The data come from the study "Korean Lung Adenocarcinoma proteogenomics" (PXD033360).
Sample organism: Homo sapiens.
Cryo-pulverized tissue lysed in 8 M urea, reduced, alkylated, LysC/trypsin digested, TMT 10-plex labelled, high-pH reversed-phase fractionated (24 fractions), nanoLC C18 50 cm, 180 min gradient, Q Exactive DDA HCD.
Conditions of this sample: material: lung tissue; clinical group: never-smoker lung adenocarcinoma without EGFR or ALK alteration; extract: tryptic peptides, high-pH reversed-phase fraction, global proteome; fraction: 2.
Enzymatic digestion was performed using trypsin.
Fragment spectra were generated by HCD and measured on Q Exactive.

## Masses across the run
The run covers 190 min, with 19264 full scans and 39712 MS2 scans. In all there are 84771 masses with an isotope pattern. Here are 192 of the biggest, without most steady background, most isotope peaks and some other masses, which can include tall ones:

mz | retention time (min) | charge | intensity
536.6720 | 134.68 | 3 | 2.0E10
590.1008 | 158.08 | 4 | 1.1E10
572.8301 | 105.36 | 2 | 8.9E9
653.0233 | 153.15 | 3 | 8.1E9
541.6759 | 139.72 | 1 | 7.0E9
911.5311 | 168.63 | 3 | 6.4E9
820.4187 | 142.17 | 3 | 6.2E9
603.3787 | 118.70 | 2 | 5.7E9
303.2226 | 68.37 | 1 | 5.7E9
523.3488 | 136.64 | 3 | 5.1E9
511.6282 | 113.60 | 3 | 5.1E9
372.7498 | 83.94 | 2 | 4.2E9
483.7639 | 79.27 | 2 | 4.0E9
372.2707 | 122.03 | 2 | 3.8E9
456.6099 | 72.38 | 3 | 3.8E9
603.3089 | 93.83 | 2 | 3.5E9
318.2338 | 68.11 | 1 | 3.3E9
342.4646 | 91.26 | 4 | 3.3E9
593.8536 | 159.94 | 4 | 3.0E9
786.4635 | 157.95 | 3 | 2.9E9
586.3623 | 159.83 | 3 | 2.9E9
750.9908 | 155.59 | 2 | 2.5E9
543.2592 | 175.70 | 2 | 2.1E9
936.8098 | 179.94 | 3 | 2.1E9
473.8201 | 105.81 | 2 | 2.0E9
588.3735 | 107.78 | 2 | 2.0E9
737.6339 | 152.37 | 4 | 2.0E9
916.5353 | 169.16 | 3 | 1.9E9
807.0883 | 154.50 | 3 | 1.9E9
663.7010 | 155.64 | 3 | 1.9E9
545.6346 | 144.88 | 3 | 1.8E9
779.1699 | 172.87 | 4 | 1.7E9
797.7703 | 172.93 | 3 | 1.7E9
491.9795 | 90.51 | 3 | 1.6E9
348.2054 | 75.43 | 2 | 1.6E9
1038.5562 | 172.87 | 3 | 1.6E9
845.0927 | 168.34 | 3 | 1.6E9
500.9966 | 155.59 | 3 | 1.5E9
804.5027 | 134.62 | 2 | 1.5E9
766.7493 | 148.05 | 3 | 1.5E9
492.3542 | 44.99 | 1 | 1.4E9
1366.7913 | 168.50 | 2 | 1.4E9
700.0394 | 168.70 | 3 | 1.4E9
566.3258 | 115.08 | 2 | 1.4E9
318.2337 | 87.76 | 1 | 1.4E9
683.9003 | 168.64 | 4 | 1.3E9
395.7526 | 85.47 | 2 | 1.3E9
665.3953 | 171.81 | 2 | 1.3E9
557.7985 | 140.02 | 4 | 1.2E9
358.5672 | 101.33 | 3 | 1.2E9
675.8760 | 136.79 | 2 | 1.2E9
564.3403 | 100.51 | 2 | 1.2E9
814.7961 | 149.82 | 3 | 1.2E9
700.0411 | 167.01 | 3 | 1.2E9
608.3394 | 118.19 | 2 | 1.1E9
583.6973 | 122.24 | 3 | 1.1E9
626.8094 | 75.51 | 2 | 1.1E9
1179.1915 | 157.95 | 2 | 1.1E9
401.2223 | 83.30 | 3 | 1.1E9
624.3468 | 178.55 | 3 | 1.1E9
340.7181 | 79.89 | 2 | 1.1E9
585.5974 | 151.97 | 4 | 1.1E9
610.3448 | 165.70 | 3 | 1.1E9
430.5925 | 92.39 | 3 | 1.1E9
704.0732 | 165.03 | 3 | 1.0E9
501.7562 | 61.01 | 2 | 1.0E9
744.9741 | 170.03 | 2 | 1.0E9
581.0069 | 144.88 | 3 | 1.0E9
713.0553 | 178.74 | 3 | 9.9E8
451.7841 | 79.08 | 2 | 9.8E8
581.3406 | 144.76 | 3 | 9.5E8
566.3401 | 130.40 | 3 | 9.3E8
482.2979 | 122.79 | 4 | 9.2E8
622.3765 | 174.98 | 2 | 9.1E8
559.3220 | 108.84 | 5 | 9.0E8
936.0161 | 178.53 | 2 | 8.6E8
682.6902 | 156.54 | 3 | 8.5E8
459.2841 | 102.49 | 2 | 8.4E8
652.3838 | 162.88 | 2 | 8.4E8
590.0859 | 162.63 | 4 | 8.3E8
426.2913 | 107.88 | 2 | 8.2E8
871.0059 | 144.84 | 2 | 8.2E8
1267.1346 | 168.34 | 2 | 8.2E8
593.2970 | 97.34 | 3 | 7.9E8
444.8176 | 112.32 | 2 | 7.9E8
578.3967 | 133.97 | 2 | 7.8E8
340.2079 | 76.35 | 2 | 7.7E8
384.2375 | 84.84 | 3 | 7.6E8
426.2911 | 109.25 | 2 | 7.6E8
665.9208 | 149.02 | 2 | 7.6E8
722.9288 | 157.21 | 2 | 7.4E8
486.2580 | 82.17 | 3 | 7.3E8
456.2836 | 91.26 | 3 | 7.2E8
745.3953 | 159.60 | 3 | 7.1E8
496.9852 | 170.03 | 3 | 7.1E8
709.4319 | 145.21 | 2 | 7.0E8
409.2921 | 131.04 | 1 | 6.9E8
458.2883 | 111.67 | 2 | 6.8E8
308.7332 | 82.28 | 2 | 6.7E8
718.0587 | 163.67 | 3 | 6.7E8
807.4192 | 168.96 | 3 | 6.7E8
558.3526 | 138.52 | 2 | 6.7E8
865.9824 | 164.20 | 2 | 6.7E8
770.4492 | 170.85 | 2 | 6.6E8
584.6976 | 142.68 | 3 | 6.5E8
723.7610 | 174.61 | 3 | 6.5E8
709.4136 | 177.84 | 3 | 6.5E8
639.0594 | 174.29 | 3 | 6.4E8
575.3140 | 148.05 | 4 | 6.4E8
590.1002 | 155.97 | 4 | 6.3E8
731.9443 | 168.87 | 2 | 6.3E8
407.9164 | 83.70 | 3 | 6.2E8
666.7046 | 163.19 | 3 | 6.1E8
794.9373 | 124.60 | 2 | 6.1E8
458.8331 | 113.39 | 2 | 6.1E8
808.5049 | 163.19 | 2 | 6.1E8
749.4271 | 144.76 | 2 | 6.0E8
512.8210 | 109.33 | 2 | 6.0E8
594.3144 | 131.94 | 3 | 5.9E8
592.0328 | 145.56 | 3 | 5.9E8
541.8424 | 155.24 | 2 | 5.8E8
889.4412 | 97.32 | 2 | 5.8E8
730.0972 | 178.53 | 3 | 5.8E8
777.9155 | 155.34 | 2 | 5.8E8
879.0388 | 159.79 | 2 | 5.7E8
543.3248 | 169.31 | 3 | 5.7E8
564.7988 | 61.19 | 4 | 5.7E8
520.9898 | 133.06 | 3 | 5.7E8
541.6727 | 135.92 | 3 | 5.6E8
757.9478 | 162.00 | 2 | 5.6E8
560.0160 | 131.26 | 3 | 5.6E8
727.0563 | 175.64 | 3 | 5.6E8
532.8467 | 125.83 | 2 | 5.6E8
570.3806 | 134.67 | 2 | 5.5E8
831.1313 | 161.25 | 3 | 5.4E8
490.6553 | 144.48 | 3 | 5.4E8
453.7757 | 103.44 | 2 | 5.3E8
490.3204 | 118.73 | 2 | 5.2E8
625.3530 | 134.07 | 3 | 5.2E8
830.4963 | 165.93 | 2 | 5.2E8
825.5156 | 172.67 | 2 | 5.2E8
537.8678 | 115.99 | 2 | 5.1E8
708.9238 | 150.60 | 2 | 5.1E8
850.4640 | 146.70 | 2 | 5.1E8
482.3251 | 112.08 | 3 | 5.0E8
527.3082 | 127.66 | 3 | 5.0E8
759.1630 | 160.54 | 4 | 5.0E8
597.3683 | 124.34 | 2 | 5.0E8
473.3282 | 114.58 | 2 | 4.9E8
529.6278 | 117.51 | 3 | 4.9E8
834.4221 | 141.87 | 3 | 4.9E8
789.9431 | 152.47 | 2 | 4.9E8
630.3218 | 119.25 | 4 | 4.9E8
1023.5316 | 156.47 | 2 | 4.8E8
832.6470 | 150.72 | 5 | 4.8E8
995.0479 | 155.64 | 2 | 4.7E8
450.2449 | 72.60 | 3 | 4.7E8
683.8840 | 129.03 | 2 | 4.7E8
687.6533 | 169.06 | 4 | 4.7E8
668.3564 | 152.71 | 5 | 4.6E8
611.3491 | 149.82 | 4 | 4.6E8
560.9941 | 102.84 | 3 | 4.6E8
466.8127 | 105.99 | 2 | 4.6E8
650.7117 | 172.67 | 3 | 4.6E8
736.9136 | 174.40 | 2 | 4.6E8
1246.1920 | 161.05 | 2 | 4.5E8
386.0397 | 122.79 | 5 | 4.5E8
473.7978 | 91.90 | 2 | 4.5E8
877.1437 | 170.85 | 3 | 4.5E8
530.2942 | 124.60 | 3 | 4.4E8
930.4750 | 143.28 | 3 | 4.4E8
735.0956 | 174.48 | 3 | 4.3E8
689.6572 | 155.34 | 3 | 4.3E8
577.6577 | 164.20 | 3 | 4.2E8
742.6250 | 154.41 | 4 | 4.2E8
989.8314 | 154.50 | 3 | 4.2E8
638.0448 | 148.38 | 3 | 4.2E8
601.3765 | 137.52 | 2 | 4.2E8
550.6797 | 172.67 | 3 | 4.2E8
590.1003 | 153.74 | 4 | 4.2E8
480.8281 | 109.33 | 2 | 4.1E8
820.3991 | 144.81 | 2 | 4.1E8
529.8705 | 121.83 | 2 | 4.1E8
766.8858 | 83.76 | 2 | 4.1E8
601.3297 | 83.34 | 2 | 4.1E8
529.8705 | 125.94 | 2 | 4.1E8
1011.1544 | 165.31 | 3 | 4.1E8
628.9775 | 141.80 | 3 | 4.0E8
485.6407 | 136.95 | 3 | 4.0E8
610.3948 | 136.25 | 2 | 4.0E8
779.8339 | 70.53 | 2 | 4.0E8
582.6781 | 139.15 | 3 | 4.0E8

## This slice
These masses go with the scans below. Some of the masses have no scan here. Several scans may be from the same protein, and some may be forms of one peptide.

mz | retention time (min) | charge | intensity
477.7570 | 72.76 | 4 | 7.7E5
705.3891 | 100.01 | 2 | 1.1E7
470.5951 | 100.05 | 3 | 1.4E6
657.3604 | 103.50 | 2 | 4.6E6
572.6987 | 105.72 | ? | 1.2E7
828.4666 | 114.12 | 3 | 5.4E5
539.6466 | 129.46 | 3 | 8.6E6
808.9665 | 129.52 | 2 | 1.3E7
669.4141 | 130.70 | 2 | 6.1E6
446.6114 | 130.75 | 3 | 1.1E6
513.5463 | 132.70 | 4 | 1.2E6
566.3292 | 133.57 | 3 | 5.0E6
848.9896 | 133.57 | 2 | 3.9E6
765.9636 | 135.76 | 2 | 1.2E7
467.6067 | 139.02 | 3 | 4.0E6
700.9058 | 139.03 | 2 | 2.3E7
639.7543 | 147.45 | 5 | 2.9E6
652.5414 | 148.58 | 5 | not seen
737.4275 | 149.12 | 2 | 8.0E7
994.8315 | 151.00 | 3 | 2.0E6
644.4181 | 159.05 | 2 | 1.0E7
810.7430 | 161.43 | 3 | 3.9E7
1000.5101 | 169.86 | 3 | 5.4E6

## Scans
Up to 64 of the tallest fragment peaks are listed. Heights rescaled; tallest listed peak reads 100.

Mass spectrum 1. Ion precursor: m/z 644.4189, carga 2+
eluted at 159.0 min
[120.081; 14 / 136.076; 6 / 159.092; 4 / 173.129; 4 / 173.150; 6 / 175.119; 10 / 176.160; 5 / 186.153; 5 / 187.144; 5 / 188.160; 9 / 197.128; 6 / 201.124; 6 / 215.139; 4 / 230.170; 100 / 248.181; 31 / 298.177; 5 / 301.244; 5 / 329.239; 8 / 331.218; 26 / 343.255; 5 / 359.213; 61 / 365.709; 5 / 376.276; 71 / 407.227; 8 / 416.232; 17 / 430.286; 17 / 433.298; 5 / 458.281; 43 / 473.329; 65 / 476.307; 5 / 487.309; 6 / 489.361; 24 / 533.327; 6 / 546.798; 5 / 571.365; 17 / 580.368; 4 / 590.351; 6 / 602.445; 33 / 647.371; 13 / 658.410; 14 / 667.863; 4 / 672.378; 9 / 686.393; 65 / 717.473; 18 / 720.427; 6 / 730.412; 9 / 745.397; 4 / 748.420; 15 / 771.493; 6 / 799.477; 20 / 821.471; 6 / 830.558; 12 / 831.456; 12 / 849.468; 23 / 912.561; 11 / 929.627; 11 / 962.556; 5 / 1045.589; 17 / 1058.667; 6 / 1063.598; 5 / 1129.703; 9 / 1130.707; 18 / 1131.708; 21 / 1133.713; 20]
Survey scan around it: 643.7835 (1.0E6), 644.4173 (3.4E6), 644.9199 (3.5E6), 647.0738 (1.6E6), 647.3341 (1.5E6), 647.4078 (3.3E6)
Proposed peptide: [TMT6plex]-EVIDLLK[TMT6plex], probability 98%
From: Kinectin (KTN1, Q86UP2) (or a close relative)
Fragment assignments:
- 376.276: y1 +K[TMT6plex]
- 489.361: y2 +L
- 602.445: y3 +L
- 717.473: y4 +D
- 830.558: y5 +I
- 929.627: y6 +V
- 359.213: b1 +[TMT6plex]-E
- 458.281: b2 +V
- 571.365: b3 +I
- 686.393: b4 +D
- 799.477: b5 +L
- 912.561: b6 +L
- 331.218: a1
- 430.286: a2
- 230.170: whole tag

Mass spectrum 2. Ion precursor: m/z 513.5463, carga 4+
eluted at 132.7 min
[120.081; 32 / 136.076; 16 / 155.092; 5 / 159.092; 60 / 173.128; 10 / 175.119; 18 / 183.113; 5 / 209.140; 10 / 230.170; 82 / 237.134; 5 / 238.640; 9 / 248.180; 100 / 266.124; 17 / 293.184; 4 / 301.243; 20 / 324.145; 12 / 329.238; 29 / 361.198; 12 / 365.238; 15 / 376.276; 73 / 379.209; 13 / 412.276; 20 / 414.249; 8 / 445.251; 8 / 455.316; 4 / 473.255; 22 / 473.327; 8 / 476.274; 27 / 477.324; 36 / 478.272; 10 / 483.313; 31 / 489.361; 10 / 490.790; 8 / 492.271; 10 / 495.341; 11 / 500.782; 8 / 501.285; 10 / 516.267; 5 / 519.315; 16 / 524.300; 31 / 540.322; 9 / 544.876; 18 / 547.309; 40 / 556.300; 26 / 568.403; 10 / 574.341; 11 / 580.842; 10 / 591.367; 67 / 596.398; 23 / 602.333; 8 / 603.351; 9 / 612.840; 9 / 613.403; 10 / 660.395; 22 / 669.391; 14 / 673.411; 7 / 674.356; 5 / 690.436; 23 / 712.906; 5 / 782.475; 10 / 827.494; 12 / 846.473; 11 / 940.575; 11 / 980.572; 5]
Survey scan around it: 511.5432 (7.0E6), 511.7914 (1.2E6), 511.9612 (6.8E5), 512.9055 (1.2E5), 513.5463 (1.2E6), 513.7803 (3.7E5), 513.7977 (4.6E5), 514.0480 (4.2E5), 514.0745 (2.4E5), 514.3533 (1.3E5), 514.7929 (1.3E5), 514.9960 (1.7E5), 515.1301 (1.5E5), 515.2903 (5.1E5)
Proposed peptide: [TMT6plex]-VM[Oxidation]ALWHQLHVNTK[TMT6plex], probability 99%
From: Microtubule-actin cross-linking factor 1, isoforms 1/2/3/4/5 (MACF1, Q9UPN3)
Fragment assignments:
- 376.276: y1 +K[TMT6plex]
- 477.324: y2 +T
- 591.367: y3 +N
- 690.436: y4 +V
- 827.494: y5 +H
- 414.249: y5 2+
- 940.575: y6 +L
- 603.351: y8 2+ +HQ
- 329.238: b1 +[TMT6plex]-V
- 476.274: b2 +M[Oxidation]
- 547.309: b3 +A
- 660.395: b4 +L
- 846.473: b5 +W
- 492.271: b6 2+ +H
- 556.300: b7 2+ +Q
- 612.840: b8 2+ +L
- 574.341: y3-NH3
- 673.411: y4-NH3
- 412.276: b2-CH4SO
- 483.313: b3-CH4SO
- 596.398: b4-CH4SO
- 782.475: b5-CH4SO
- 301.243: a1
- 519.315: a3
- 209.140: int(HV-CO)
- 237.134: int(HV)
- 266.124: int(HQ)
- 324.145: int(WH)
- 379.209: int(HQL)
- 516.267: int(HQLH)
- 159.092: immonium W
- 230.170: whole tag

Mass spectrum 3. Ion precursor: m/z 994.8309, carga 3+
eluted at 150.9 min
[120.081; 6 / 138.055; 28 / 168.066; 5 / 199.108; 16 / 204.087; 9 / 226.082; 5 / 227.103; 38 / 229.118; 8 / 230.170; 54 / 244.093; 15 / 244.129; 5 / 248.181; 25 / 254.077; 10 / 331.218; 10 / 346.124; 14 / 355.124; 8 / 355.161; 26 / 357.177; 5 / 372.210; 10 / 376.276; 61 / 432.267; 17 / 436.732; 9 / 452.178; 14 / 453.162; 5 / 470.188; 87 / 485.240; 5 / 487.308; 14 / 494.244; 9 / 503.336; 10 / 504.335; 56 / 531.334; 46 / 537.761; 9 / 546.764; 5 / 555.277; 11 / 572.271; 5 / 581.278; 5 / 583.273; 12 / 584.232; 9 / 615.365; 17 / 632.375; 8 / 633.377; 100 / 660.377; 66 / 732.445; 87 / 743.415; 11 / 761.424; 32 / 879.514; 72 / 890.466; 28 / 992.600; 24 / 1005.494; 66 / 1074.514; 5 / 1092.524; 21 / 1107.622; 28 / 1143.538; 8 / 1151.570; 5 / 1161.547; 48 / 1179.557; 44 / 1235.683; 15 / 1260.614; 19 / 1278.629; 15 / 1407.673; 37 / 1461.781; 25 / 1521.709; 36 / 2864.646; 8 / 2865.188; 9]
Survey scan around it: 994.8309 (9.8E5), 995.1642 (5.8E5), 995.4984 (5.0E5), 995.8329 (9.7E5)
Proposed peptide: [TMT6plex]-TTVETEDSSVENPEQDLFVEQK[TMT6plex], probability 99%
From: Microtubule-actin cross-linking factor 1, isoforms 1/2/3/4/5 (MACF1, Q9UPN3)
Fragment assignments:
- 376.276: y1 +K[TMT6plex]
- 504.335: y2 +Q
- 633.377: y3 +E
- 732.445: y4 +V
- 879.514: y5 +F
- 992.600: y6 +L
- 1107.622: y7 +D
- 1235.683: y8 +Q
- 1461.781: y10 +PE
- 331.218: b1 +[TMT6plex]-T
- 432.267: b2 +T
- 531.334: b3 +V
- 660.377: b4 +E
- 761.424: b5 +T
- 890.466: b6 +E
- 1005.494: b7 +D
- 1092.524: b8 +S
- 1179.557: b9 +S
- 1278.629: b10 +V
- 1407.673: b11 +E
- 1521.709: b12 +N
- 487.308: y2-NH3
- 615.365: y3-H2O
- 743.415: b5-H2O
- 1074.514: b8-H2O
- 1161.547: b9-H2O
- 1260.614: b10-H2O
- 503.336: a3
- 1151.570: a9
- 199.108: int(PE-CO)
- 226.082: int(EN-H2O)
- 227.103: int(PE)
- 229.118: int(VE)
- 244.093: int(EN)
- 346.124: int(TED)
- 355.161: int(PEQ)
- 357.177: int(QDL)
- 470.188: int(ENPE)
- 583.273: int(PEQDL)
- 120.081: immonium F
- 230.170: whole tag

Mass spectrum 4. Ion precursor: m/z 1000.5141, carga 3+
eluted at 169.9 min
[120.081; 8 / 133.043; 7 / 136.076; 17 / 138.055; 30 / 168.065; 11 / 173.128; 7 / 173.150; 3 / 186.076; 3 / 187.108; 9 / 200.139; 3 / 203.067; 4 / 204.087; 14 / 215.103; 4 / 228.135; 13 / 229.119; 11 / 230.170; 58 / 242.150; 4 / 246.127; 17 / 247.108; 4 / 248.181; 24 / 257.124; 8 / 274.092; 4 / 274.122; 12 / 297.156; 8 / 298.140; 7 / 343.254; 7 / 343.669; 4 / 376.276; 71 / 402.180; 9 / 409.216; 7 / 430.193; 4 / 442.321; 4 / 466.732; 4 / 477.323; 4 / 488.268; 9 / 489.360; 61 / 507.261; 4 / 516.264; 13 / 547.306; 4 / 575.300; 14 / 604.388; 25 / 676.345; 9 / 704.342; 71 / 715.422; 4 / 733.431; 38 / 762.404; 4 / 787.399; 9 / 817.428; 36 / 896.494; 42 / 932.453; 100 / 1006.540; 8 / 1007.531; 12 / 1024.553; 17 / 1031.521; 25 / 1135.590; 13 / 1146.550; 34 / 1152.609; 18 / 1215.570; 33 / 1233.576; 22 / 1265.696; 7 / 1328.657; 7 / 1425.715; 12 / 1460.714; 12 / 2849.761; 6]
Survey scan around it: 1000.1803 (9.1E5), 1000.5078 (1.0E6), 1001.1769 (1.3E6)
Proposed peptide: [TMT6plex]-GSNSEIDVDSLNLC[Carbamidomethyl]LQQYEDLK[TMT6plex] as its M+1 isotope, probability 90%
From: Microtubule-actin cross-linking factor 1, isoforms 1/2/3/4/5 (MACF1, Q9UPN3)
Fragment assignments:
- 376.276: y1 +K[TMT6plex]
- 489.360: y2 +L
- 604.388: y3 +D
- 733.431: y4 +E
- 896.494: y5 +Y
- 1024.553: y6 +Q
- 1152.609: y7 +Q
- 1265.696: y8 +L
- 1425.715: y9 +C[Carbamidomethyl]
- 488.268: b3 +[TMT6plex]-GSN
- 575.300: b4 +S
- 704.342: b5 +E
- 817.428: b6 +I
- 932.453: b7 +D
- 1031.521: b8 +V
- 1146.550: b9 +D
- 1233.576: b10 +S
- 1460.714: b12 +LN
- 715.422: y4-H2O
- 1006.540: y6-H2O
- 1007.531: y6-NH3
- 1135.590: y7-NH3
- 1215.570: b10-H2O
- 1328.657: b11-H2O
- 547.306: a4
- 676.345: a5
- 187.108: int(DV-CO)
- 200.139: int(LN-CO)
- 203.067: int(DS)
- 215.103: int(DV)
- 228.135: int(LN)
- 229.119: int(ID)
- 242.150: int(LQ)
- 246.127: int(LC[Carbamidomethyl]-CO)
- 257.124: int(QQ)
- 274.122: int(LC[Carbamidomethyl])
- 402.180: int(C[Carbamidomethyl]LQ)
- 430.193: int(DSLN)
- 133.043: immonium C(cam)
- 136.076: immonium Y
- 230.170: whole tag

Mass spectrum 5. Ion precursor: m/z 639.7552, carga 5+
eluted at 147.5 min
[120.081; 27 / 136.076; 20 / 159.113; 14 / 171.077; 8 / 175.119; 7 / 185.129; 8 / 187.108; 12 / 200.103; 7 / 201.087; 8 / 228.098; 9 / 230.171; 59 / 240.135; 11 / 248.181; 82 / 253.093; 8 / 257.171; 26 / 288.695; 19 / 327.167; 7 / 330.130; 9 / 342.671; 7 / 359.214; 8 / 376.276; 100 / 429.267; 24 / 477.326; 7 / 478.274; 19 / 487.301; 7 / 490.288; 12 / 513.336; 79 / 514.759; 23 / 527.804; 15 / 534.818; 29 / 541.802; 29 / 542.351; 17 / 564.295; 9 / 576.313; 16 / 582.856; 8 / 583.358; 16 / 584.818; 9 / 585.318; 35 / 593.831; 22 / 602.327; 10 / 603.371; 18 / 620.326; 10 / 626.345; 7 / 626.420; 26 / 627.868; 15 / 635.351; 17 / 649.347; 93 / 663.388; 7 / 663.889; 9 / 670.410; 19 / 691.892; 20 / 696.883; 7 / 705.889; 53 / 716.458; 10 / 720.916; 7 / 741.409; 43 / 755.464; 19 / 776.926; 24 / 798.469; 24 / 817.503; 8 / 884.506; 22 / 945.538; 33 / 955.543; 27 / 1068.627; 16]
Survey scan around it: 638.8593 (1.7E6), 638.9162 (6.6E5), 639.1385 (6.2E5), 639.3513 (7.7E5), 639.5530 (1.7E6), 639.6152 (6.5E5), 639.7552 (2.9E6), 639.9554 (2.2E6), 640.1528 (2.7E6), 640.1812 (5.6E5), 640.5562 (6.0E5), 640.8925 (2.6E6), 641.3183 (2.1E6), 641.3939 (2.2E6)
Proposed peptide: [TMT6plex]-AQIQQFHSQIAAQTSASVLAEELHK[TMT6plex] as its M+1 isotope, probability 99%
From: Kinectin (KTN1, Q86UP2)
Fragment assignments:
- 376.276: y1 +K[TMT6plex]
- 513.336: y2 +H
- 257.171: y2 2+
- 626.420: y3 +L
- 755.464: y4 +E
- 884.506: y5 +E
- 955.543: y6 +A
- 478.274: y6 2+
- 1068.627: y7 +L
- 534.818: y7 2+
- 627.868: y9 2+ +SV
- 663.388: y10 2+ +A
- 429.267: b2 +[TMT6plex]-AQ
- 542.351: b3 +I
- 670.410: b4 +Q
- 798.469: b5 +Q
- 945.538: b6 +F
- 541.802: b7 2+ +H
- 585.318: b8 2+ +S
- 649.347: b9 2+ +Q
- 705.889: b10 2+ +I
- 741.409: b11 2+ +A
- 776.926: b12 2+ +A
- 576.313: b8-H2O 2+
- 696.883: b10-H2O 2+
- 159.113: int(SV-CO)
- 185.129: int(IA)
- 187.108: int(SV)
- 200.103: int(AQ)
- 201.087: int(AE)
- 330.130: int(AEE)
- 120.081: immonium F
- 230.171: whole tag
- 663.889: y10 2+ M+1

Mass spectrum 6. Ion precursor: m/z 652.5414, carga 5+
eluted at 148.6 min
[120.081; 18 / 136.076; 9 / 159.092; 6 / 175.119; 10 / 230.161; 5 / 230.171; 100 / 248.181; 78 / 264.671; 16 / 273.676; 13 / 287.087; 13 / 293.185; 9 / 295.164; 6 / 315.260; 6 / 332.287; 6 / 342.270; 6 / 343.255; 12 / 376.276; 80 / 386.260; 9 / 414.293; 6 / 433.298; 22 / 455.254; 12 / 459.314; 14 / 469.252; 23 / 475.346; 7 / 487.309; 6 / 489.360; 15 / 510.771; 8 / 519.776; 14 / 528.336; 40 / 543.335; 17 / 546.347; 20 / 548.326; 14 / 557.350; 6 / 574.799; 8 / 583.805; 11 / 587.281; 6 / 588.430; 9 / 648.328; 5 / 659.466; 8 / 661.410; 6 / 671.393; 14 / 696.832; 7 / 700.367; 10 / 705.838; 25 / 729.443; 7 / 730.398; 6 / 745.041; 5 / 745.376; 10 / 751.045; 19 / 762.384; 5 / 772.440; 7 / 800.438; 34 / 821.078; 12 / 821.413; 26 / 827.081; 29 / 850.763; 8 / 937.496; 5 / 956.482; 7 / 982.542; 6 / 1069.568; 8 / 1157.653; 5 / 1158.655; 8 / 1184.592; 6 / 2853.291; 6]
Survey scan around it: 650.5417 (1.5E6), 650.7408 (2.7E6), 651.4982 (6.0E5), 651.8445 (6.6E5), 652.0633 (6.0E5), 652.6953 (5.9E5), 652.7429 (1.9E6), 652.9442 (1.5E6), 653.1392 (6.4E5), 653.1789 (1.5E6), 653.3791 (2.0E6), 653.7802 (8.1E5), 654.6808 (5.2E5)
Proposed peptide: [TMT6plex]-IAEQEHTQEDLQQLRSDLDAVSM[Oxidation]K[TMT6plex], probability 99%
From: Microtubule-actin cross-linking factor 1, isoforms 1/2/3/4/5 (MACF1, Q9UPN3)
Fragment assignments:
- 376.276: y1 +K[TMT6plex]
- 343.255: b1 +[TMT6plex]-I
- 414.293: b2 +A
- 543.335: b3 +E
- 671.393: b4 +Q
- 800.438: b5 +E
- 937.496: b6 +H
- 469.252: b6 2+
- 519.776: b7 2+ +T
- 583.805: b8 2+ +Q
- 648.328: b9 2+ +E
- 705.838: b10 2+ +D
- 762.384: b11 2+ +L
- 751.045: b17 3+
- 827.081: b19 3+ +LD
- 850.763: b20 3+ +A
- 459.314: y2-CH4SO
- 546.347: y3-CH4SO
- 510.771: b7-H2O 2+
- 574.799: b8-H2O 2+
- 696.832: b10-H2O 2+
- 315.260: a1
- 772.440: a5
- 230.171: whole tag

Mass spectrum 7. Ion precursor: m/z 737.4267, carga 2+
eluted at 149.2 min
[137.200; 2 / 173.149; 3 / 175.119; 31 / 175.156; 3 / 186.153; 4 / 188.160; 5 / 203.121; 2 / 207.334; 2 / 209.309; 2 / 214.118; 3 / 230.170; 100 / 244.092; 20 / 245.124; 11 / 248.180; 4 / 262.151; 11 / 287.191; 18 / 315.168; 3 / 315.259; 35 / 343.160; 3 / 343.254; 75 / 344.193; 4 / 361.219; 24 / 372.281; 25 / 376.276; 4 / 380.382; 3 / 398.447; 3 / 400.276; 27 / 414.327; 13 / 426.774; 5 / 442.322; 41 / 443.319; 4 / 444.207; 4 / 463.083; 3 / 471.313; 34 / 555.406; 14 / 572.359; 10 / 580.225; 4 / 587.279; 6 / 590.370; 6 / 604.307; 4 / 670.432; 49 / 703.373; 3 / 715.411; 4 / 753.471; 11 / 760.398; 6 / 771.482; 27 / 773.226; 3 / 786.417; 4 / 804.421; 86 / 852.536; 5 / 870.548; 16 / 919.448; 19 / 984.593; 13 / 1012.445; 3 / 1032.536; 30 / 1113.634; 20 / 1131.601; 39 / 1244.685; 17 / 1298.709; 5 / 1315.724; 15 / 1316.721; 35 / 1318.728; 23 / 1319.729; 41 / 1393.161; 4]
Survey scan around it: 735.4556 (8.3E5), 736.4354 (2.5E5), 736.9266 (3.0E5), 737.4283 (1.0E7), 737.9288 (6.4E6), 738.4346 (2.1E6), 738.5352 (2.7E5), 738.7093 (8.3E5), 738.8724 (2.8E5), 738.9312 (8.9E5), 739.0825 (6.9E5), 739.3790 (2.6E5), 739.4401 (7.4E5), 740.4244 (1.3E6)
Proposed peptide: [TMT6plex]-LVLDTVNEVSR, probability 99%
From: Microtubule-actin cross-linking factor 1, isoforms 1/2/3/4/5 (MACF1, Q9UPN3)
Fragment assignments:
- 175.119: y1 +R
- 262.151: y2 +S
- 361.219: y3 +V
- 604.307: y5 +NE
- 703.373: y6 +V
- 804.421: y7 +T
- 919.448: y8 +D
- 1032.536: y9 +L
- 1131.601: y10 +V
- 343.254: b1 +[TMT6plex]-L
- 442.322: b2 +V
- 555.406: b3 +L
- 670.432: b4 +D
- 771.482: b5 +T
- 870.548: b6 +V
- 984.593: b7 +N
- 1113.634: b8 +E
- 245.124: y2-NH3
- 344.193: y3-NH3
- 587.279: y5-NH3
- 786.417: y7-H2O
- 753.471: b5-H2O
- 852.536: b6-H2O
- 315.259: a1
- 414.327: a2
- 214.118: int(VN)
- 244.092: int(NE)
- 315.168: int(TVN)
- 343.160: int(VNE)
- 444.207: int(TVNE)
- 230.170: whole tag

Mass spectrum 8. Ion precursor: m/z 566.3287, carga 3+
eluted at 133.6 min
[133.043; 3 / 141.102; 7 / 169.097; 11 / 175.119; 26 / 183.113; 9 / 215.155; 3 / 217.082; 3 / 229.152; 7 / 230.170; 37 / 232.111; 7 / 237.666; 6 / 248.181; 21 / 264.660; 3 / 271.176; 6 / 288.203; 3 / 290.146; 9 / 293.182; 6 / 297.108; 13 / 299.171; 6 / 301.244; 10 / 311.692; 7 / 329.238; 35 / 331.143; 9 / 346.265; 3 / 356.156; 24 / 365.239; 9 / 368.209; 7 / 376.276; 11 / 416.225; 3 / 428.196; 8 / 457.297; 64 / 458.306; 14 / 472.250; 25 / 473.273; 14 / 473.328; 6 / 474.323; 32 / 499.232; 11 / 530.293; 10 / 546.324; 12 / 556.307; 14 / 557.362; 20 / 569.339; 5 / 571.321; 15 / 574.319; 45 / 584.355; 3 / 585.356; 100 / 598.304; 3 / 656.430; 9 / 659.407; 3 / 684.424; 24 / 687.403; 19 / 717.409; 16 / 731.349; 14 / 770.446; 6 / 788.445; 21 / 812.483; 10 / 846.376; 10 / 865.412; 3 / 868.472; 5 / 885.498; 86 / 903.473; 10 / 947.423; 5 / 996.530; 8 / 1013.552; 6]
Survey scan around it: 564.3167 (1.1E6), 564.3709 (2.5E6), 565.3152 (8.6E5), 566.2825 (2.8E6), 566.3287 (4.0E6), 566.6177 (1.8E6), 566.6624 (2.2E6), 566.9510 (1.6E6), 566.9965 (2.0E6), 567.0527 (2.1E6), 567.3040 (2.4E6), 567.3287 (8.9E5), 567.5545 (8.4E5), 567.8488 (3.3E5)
Proposed peptide: [TMT6plex]-VQQVQPAMQAVIR, probability 99%
From: Protein Niban 2 (NIBAN2, Q96TA1)
Fragment assignments:
- 175.119: y1 +R
- 288.203: y2 +I
- 458.306: y4 +AV
- 717.409: y6 +MQ
- 788.445: y7 +A
- 885.498: y8 +P
- 1013.552: y9 +Q
- 329.238: b1 +[TMT6plex]-V
- 457.297: b2 +Q
- 585.356: b3 +Q
- 684.424: b4 +V
- 812.483: b5 +Q
- 271.176: y2-NH3
- 569.339: y5-NH3
- 868.472: y8-NH3
- 996.530: y9-NH3
- 301.244: a1
- 557.362: a3
- 656.430: a4
- 141.102: int(PA-CO)
- 169.097: int(PA)
- 299.171: int(QAV)
- 331.143: int(AMQ)
- 428.196: int(QPAM)
- 499.232: int(PAMQA)
- 598.304: int(PAMQAV)
- 230.170: whole tag

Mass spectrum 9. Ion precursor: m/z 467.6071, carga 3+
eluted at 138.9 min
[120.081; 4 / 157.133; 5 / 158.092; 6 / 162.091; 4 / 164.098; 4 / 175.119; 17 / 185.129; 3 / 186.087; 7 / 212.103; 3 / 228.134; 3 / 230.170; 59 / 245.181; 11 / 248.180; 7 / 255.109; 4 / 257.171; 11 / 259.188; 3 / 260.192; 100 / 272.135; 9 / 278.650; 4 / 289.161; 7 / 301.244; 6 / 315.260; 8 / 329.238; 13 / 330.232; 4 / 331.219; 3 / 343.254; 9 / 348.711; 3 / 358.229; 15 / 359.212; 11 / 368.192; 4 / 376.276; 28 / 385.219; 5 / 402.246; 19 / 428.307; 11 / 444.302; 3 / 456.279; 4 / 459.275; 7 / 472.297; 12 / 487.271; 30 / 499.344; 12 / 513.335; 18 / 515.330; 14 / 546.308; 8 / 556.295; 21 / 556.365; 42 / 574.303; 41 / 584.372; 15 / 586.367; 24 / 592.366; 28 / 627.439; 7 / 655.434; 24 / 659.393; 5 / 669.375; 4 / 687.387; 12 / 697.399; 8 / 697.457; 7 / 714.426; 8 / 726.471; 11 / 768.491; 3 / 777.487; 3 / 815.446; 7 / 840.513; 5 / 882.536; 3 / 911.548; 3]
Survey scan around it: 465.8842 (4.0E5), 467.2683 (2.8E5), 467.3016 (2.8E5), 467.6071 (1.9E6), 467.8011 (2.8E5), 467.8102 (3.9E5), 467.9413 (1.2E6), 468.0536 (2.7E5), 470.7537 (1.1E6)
Proposed peptide: [TMT6plex]-QESLQAILNR, probability 99%
From: Microtubule-actin cross-linking factor 1, isoforms 1/2/3/4/5 (MACF1, Q9UPN3)
Fragment assignments:
- 175.119: y1 +R
- 289.161: y2 +N
- 402.246: y3 +L
- 515.330: y4 +I
- 586.367: y5 +A
- 714.426: y6 +Q
- 358.229: b1 +[TMT6plex]-Q
- 487.271: b2 +E
- 574.303: b3 +S
- 687.387: b4 +L
- 815.446: b5 +Q
- 158.092: y1-NH3
- 272.135: y2-NH3
- 385.219: y3-NH3
- 697.399: y6-NH3
- 556.295: b3-H2O
- 669.375: b4-H2O
- 330.232: a1
- 459.275: a2
- 546.308: a3
- 659.393: a4
- 230.170: whole tag

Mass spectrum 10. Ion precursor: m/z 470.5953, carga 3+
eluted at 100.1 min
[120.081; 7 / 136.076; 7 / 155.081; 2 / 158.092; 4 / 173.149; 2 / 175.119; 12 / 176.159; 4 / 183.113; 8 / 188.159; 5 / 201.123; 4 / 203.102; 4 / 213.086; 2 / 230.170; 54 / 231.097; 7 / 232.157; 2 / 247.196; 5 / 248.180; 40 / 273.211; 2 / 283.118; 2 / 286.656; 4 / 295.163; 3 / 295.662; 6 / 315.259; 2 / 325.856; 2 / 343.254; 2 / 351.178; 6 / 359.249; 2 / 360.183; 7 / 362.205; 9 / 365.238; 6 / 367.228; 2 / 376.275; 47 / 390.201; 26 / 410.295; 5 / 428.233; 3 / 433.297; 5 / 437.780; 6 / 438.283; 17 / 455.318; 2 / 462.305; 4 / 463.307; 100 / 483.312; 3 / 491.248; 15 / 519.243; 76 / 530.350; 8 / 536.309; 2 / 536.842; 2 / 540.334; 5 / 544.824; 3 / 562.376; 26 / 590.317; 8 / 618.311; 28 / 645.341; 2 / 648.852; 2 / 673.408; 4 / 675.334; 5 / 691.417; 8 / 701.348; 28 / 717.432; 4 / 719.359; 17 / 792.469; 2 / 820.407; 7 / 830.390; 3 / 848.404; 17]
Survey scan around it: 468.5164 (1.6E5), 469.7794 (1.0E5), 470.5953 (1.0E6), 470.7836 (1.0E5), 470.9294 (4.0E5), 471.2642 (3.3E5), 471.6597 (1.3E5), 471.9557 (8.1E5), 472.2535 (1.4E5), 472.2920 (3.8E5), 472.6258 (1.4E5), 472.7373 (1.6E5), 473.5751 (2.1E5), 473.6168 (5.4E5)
Proposed peptide: [TMT6plex]-C[Carbamidomethyl]EVTEVSK[TMT6plex], probability 99%
From: Activator of 90 kDa heat shock protein ATPase homolog 1 (AHSA1, O95433)
Fragment assignments:
- 376.275: y1 +K[TMT6plex]
- 463.307: y2 +S
- 232.157: y2 2+
- 562.376: y3 +V
- 691.417: y4 +E
- 792.469: y5 +T
- 390.201: b1 +[TMT6plex]-C[Carbamidomethyl]
- 519.243: b2 +E
- 618.311: b3 +V
- 719.359: b4 +T
- 848.404: b5 +E
- 359.249: y1-NH3
- 673.408: y4-H2O
- 701.348: b4-H2O
- 830.390: b5-H2O
- 362.205: a1
- 491.248: a2
- 590.317: a3
- 820.407: a5
- 183.113: int(VT-H2O)
- 201.123: int(VT)
- 203.102: int(TE-CO)
- 213.086: int(TE-H2O)
- 231.097: int(TE)
- 230.170: whole tag

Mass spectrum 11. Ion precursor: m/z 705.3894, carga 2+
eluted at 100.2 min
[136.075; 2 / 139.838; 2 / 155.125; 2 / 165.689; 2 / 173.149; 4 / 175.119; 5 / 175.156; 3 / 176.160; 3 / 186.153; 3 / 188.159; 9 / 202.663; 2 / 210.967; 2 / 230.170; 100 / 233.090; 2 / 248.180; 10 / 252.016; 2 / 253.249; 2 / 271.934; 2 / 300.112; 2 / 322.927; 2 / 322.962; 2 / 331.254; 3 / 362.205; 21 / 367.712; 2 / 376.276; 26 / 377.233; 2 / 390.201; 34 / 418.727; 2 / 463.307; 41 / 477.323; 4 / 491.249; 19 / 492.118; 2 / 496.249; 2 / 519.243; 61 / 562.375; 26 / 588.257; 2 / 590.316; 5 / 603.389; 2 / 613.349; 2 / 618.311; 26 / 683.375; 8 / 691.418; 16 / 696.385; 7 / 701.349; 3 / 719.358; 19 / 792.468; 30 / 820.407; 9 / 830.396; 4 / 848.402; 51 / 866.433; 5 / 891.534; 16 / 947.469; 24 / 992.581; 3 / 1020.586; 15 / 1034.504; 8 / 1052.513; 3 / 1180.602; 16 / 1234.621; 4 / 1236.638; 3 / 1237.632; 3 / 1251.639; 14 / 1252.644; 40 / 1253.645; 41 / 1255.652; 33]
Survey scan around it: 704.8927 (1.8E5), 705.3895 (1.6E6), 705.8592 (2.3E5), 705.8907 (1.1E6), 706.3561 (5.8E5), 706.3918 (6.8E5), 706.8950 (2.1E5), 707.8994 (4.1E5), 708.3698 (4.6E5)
Same neutral mass as scan 10, in a different charge state and at about the same time. Recurring here: that scan's b3, b4, b5, y1, y2, y3, y4 and y5.
Proposed peptide: [TMT6plex]-C[Carbamidomethyl]EVTEVSK[TMT6plex], probability 99%
From: Activator of 90 kDa heat shock protein ATPase homolog 1 (AHSA1, O95433)
Fragment assignments:
- 376.276: y1 +K[TMT6plex]
- 463.307: y2 +S
- 562.375: y3 +V
- 691.418: y4 +E
- 792.468: y5 +T
- 891.534: y6 +V
- 1020.586: y7 +E
- 390.201: b1 +[TMT6plex]-C[Carbamidomethyl]
- 519.243: b2 +E
- 618.311: b3 +V
- 719.358: b4 +T
- 848.402: b5 +E
- 947.469: b6 +V
- 1034.504: b7 +S
- 701.349: b4-H2O
- 830.396: b5-H2O
- 362.205: a1
- 491.249: a2
- 590.316: a3
- 820.407: a5
- 696.385: parent-H2O 2+
- 230.170: whole tag

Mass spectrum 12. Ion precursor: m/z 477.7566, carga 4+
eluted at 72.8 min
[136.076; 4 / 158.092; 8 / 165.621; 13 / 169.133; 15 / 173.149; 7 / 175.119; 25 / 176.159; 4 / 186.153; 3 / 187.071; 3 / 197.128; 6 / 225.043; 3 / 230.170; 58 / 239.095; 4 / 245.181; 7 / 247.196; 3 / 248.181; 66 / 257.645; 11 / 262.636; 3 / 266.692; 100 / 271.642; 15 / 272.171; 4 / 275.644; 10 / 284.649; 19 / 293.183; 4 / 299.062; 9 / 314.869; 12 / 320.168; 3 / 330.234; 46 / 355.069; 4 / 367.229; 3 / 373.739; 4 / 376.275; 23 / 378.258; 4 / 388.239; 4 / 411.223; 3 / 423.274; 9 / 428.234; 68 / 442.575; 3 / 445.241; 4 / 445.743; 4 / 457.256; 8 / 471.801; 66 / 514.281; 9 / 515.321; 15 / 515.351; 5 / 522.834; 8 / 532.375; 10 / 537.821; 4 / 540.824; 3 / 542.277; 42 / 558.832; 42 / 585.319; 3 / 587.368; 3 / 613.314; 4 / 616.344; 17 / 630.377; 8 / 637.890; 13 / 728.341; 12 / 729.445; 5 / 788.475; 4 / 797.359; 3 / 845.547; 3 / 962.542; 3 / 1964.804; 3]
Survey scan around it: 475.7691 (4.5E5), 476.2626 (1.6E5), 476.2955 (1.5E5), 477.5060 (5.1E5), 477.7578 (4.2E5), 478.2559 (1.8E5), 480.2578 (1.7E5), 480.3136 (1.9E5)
Proposed peptide: [TMT6plex]-M[Oxidation]DNADSSPVVDK[TMT6plex]R, probability 90%
From: Kinectin (KTN1, Q86UP2)
Fragment assignments:
- 175.119: y1 +R
- 532.375: y2 +K[TMT6plex]
- 266.692: y2 2+
- 373.739: y4 2+ +VD
- 845.547: y5 +V
- 423.274: y5 2+
- 471.801: y6 2+ +P
- 314.869: y6 3+
- 515.321: y7 2+ +S
- 558.832: y8 2+ +S
- 616.344: y9 2+ +D
- 158.092: y1-NH3
- 515.351: y2-NH3
- 630.377: y3-NH3
- 729.445: y4-NH3
- 428.234: b2-CH4SO
- 542.277: b3-CH4SO
- 613.314: b4-CH4SO
- 728.341: b5-CH4SO
- 411.223: int(PVVD)
- 230.170: whole tag

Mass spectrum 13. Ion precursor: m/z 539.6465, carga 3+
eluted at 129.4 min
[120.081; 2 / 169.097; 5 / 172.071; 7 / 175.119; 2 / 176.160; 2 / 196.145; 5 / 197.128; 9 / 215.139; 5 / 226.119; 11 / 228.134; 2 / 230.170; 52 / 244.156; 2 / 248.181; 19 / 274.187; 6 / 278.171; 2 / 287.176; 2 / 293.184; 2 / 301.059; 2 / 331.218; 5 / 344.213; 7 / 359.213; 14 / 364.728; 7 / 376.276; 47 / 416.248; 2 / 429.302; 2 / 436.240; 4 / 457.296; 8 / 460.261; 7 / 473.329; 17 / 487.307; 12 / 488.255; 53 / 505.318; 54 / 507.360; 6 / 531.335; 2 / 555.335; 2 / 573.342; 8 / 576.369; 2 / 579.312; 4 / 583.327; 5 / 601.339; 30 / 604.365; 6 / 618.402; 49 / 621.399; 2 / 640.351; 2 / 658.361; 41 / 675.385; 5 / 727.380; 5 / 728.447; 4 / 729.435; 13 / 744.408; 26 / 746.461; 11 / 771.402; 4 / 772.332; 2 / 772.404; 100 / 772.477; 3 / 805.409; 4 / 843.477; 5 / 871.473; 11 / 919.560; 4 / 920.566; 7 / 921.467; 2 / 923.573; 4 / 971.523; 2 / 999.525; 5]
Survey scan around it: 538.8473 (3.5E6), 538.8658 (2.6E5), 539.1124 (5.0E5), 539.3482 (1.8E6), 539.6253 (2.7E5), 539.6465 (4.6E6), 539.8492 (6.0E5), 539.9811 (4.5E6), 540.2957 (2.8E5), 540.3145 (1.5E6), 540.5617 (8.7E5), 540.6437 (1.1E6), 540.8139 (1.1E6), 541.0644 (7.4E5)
Proposed peptide: [TMT6plex]-EEIGNVQLEK[TMT6plex], probability 99%
From: Kinectin (KTN1, Q86UP2)
Fragment assignments:
- 376.276: y1 +K[TMT6plex]
- 505.318: y2 +E
- 618.402: y3 +L
- 746.461: y4 +Q
- 359.213: b1 +[TMT6plex]-E
- 488.255: b2 +E
- 601.339: b3 +I
- 658.361: b4 +G
- 772.404: b5 +N
- 871.473: b6 +V
- 999.525: b7 +Q
- 487.307: y2-H2O
- 244.156: y2-H2O 2+
- 728.447: y4-H2O
- 729.435: y4-NH3
- 364.728: y4-H2O 2+
- 583.327: b3-H2O
- 640.351: b4-H2O
- 331.218: a1
- 460.261: a2
- 573.342: a3
- 744.408: a5
- 843.477: a6
- 172.071: int(GN)
- 228.134: int(VQ)
- 230.170: whole tag

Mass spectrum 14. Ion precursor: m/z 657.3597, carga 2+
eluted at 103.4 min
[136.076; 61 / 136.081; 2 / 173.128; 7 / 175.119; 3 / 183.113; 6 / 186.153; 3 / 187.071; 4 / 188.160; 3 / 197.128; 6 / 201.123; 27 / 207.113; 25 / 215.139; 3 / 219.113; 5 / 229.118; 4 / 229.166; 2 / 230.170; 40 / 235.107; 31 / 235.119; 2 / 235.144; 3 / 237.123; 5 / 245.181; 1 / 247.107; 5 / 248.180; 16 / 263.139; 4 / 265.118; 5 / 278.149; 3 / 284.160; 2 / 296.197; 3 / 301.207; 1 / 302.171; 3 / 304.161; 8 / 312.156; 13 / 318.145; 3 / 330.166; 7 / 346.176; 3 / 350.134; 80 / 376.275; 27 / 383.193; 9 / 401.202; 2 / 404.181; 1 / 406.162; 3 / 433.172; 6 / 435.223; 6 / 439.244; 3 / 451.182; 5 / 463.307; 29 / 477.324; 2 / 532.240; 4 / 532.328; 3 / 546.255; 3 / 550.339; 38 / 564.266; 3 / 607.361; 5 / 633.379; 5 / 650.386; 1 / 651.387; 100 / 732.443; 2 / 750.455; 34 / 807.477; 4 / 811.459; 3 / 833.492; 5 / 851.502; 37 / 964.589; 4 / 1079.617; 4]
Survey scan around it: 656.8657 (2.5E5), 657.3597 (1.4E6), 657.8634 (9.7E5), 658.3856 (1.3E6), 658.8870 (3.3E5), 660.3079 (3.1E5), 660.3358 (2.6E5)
Proposed peptide: YADITVTSSK[TMT6plex], probability 99%
From: Microtubule-actin cross-linking factor 1, isoforms 1/2/3/4/5 (MACF1, Q9UPN3)
Fragment assignments:
- 376.275: y1 +K[TMT6plex]
- 463.307: y2 +S
- 550.339: y3 +S
- 651.387: y4 +T
- 750.455: y5 +V
- 851.502: y6 +T
- 964.589: y7 +I
- 1079.617: y8 +D
- 235.107: b2 +YA
- 350.134: b3 +D
- 564.266: b5 +IT
- 532.328: y3-H2O
- 633.379: y4-H2O
- 732.443: y5-H2O
- 833.492: y6-H2O
- 546.255: b5-H2O
- 207.113: a2
- 173.128: int(TV-CO)
- 183.113: int(TV-H2O)
- 187.071: int(AD)
- 197.128: int(IT-H2O)
- 201.123: int(TV)
- 215.139: int(IT)
- 229.118: int(DI)
- 284.160: int(TVT-H2O)
- 302.171: int(TVT)
- 312.156: int(DIT-H2O)
- 330.166: int(DIT)
- 401.202: int(ADIT)
- 136.076: immonium Y
- 230.170: whole tag

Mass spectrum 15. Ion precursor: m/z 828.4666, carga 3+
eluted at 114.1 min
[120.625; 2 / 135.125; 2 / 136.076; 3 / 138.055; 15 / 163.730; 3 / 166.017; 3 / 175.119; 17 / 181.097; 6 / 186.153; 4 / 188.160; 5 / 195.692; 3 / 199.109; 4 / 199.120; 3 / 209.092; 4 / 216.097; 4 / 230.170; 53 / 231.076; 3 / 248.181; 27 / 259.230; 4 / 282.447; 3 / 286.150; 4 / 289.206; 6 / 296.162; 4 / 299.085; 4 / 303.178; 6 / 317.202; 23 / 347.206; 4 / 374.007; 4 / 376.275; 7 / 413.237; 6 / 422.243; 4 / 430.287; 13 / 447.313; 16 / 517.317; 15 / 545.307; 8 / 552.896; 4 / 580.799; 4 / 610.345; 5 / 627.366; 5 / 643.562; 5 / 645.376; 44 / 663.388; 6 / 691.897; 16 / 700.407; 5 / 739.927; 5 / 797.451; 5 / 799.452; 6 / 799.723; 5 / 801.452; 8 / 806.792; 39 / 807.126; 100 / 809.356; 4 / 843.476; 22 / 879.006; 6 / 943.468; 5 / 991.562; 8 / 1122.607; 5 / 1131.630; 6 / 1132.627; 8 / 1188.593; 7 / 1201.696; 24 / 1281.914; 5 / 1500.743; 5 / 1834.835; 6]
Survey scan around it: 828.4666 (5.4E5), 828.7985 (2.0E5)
Proposed peptide: [TMT6plex]-SLSQPTPPPM[Oxidation]PILSQSEAK[TMT6plex] as its M+1 isotope, probability 45% or [TMT6plex]-SLSQPTP[Oxidation]PPMPILSQSEAK[TMT6plex] as its M+1 isotope, probability 15% or [TMT6plex]-SLSQPTPP[Oxidation]PMPILSQSEAK[TMT6plex] as its M+1 isotope, probability 15% or [TMT6plex]-SLSQPTPPP[Oxidation]MPILSQSEAK[TMT6plex] as its M+1 isotope, probability 15%
From: Microtubule-actin cross-linking factor 1, isoforms 1/2/3/4/5 (MACF1, Q9UPN3)
Fragment assignments (first sequence):
- 376.275: y1 +K[TMT6plex]
- 447.313: y2 +A
- 663.388: y4 +SE
- 991.562: y7 +LSQ
- 1201.696: y9 +PI
- 317.202: b1 +[TMT6plex]-S
- 430.287: b2 +L
- 517.317: b3 +S
- 645.376: b4 +Q
- 843.476: b6 +PT
- 627.366: b4-H2O
- 289.206: a1
- 806.792: parent-CH4SO 3+
- 296.162: int(PTP)
- 230.170: whole tag
- 807.126: parent-CH4SO 3+ M+1

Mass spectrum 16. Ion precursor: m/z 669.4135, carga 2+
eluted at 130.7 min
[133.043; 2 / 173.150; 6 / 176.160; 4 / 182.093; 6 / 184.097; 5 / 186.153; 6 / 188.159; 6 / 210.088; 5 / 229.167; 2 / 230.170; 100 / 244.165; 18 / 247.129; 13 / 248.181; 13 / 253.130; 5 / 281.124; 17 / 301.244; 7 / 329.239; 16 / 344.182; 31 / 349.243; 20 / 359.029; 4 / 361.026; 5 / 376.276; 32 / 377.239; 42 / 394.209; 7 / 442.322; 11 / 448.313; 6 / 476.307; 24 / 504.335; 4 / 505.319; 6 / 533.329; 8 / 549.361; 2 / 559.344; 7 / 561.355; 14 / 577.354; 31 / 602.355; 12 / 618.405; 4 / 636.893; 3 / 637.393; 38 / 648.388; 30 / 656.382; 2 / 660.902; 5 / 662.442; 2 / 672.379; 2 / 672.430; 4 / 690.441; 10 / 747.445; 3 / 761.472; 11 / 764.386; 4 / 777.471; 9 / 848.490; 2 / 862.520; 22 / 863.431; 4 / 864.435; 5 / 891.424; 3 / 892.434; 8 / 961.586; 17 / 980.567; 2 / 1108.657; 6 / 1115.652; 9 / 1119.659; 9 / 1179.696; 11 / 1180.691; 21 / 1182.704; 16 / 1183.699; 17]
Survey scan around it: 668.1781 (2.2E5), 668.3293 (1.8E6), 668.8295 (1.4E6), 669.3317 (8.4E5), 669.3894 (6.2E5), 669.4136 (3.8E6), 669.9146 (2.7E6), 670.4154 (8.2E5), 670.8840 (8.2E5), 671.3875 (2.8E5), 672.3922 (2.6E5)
Proposed peptide: [TMT6plex]-FVTISGQK[TMT6plex], probability 99%
From: Microtubule-actin cross-linking factor 1, isoforms 1/2/3/4/5 (MACF1, Q9UPN3)
Fragment assignments:
- 376.276: y1 +K[TMT6plex]
- 504.335: y2 +Q
- 561.355: y3 +G
- 648.388: y4 +S
- 761.472: y5 +I
- 862.520: y6 +T
- 961.586: y7 +V
- 377.239: b1 +[TMT6plex]-F
- 476.307: b2 +V
- 577.354: b3 +T
- 690.441: b4 +I
- 777.471: b5 +S
- 559.344: b3-H2O
- 672.430: b4-H2O
- 349.243: a1
- 448.313: a2
- 549.361: a3
- 662.442: a4
- 660.902: parent-NH3 2+
- 230.170: whole tag

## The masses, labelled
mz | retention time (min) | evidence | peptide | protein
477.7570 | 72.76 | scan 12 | [TMT6plex]-M[Oxidation]DNADSSPVVDK[TMT6plex]R | KTN1
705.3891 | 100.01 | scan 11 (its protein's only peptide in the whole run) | [TMT6plex]-C[Carbamidomethyl]EVTEVSK[TMT6plex] | AHSA1 (rests on one peptide)
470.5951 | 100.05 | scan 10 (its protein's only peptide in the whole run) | [TMT6plex]-C[Carbamidomethyl]EVTEVSK[TMT6plex] | AHSA1 (rests on one peptide)
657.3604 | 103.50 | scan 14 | YADITVTSSK[TMT6plex] | MACF1
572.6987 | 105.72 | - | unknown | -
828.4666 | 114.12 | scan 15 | [TMT6plex]-SLSQPTPPPM[Oxidation]PILSQSEAK[TMT6plex] as its M+1 isotope (site uncertain) | MACF1
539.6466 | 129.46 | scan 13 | [TMT6plex]-EEIGNVQLEK[TMT6plex] | KTN1
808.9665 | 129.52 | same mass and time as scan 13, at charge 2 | [TMT6plex]-EEIGNVQLEK[TMT6plex] | KTN1
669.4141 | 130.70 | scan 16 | [TMT6plex]-FVTISGQK[TMT6plex] | MACF1
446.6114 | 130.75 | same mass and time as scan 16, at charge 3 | [TMT6plex]-FVTISGQK[TMT6plex] | MACF1
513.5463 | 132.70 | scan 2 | [TMT6plex]-VM[Oxidation]ALWHQLHVNTK[TMT6plex] | MACF1
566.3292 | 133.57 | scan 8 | [TMT6plex]-VQQVQPAMQAVIR | NIBAN2
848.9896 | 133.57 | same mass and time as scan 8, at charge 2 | [TMT6plex]-VQQVQPAMQAVIR | NIBAN2
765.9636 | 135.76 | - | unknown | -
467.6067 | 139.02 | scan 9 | [TMT6plex]-QESLQAILNR | MACF1
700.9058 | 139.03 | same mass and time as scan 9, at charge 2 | [TMT6plex]-QESLQAILNR | MACF1
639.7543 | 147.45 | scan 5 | [TMT6plex]-AQIQQFHSQIAAQTSASVLAEELHK[TMT6plex] as its M+1 isotope | KTN1
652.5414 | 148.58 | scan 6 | [TMT6plex]-IAEQEHTQEDLQQLRSDLDAVSM[Oxidation]K[TMT6plex] | MACF1
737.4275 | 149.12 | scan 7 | [TMT6plex]-LVLDTVNEVSR | MACF1
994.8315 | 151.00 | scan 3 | [TMT6plex]-TTVETEDSSVENPEQDLFVEQK[TMT6plex] | MACF1
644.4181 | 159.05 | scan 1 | [TMT6plex]-EVIDLLK[TMT6plex] | KTN1 (or a close relative)
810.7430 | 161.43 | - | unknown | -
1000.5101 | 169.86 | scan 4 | [TMT6plex]-GSNSEIDVDSLNLC[Carbamidomethyl]LQQYEDLK[TMT6plex] as its M+1 isotope | MACF1

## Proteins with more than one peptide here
- Scans 1, 5, 12 and 13: 4 peptides of Kinectin (KTN1, Q86UP2). These scans cover residues 237-256, 583-607 and 843-852 of its 1357 residues. 1 of the peptides could also come from a close relative.
- Scans 2, 3, 4, 6, 7, 9, 14, 15 and 16: 9 peptides of Microtubule-actin cross-linking factor 1, isoforms 1/2/3/4/5 (MACF1, Q9UPN3). These scans cover residues 943-955, 1091-1114, 2070-2091, 3514-3535, 3941-3948, 4457-4466, 5543-5552, 5617-5627 and 6967-6985 of its 7388 residues.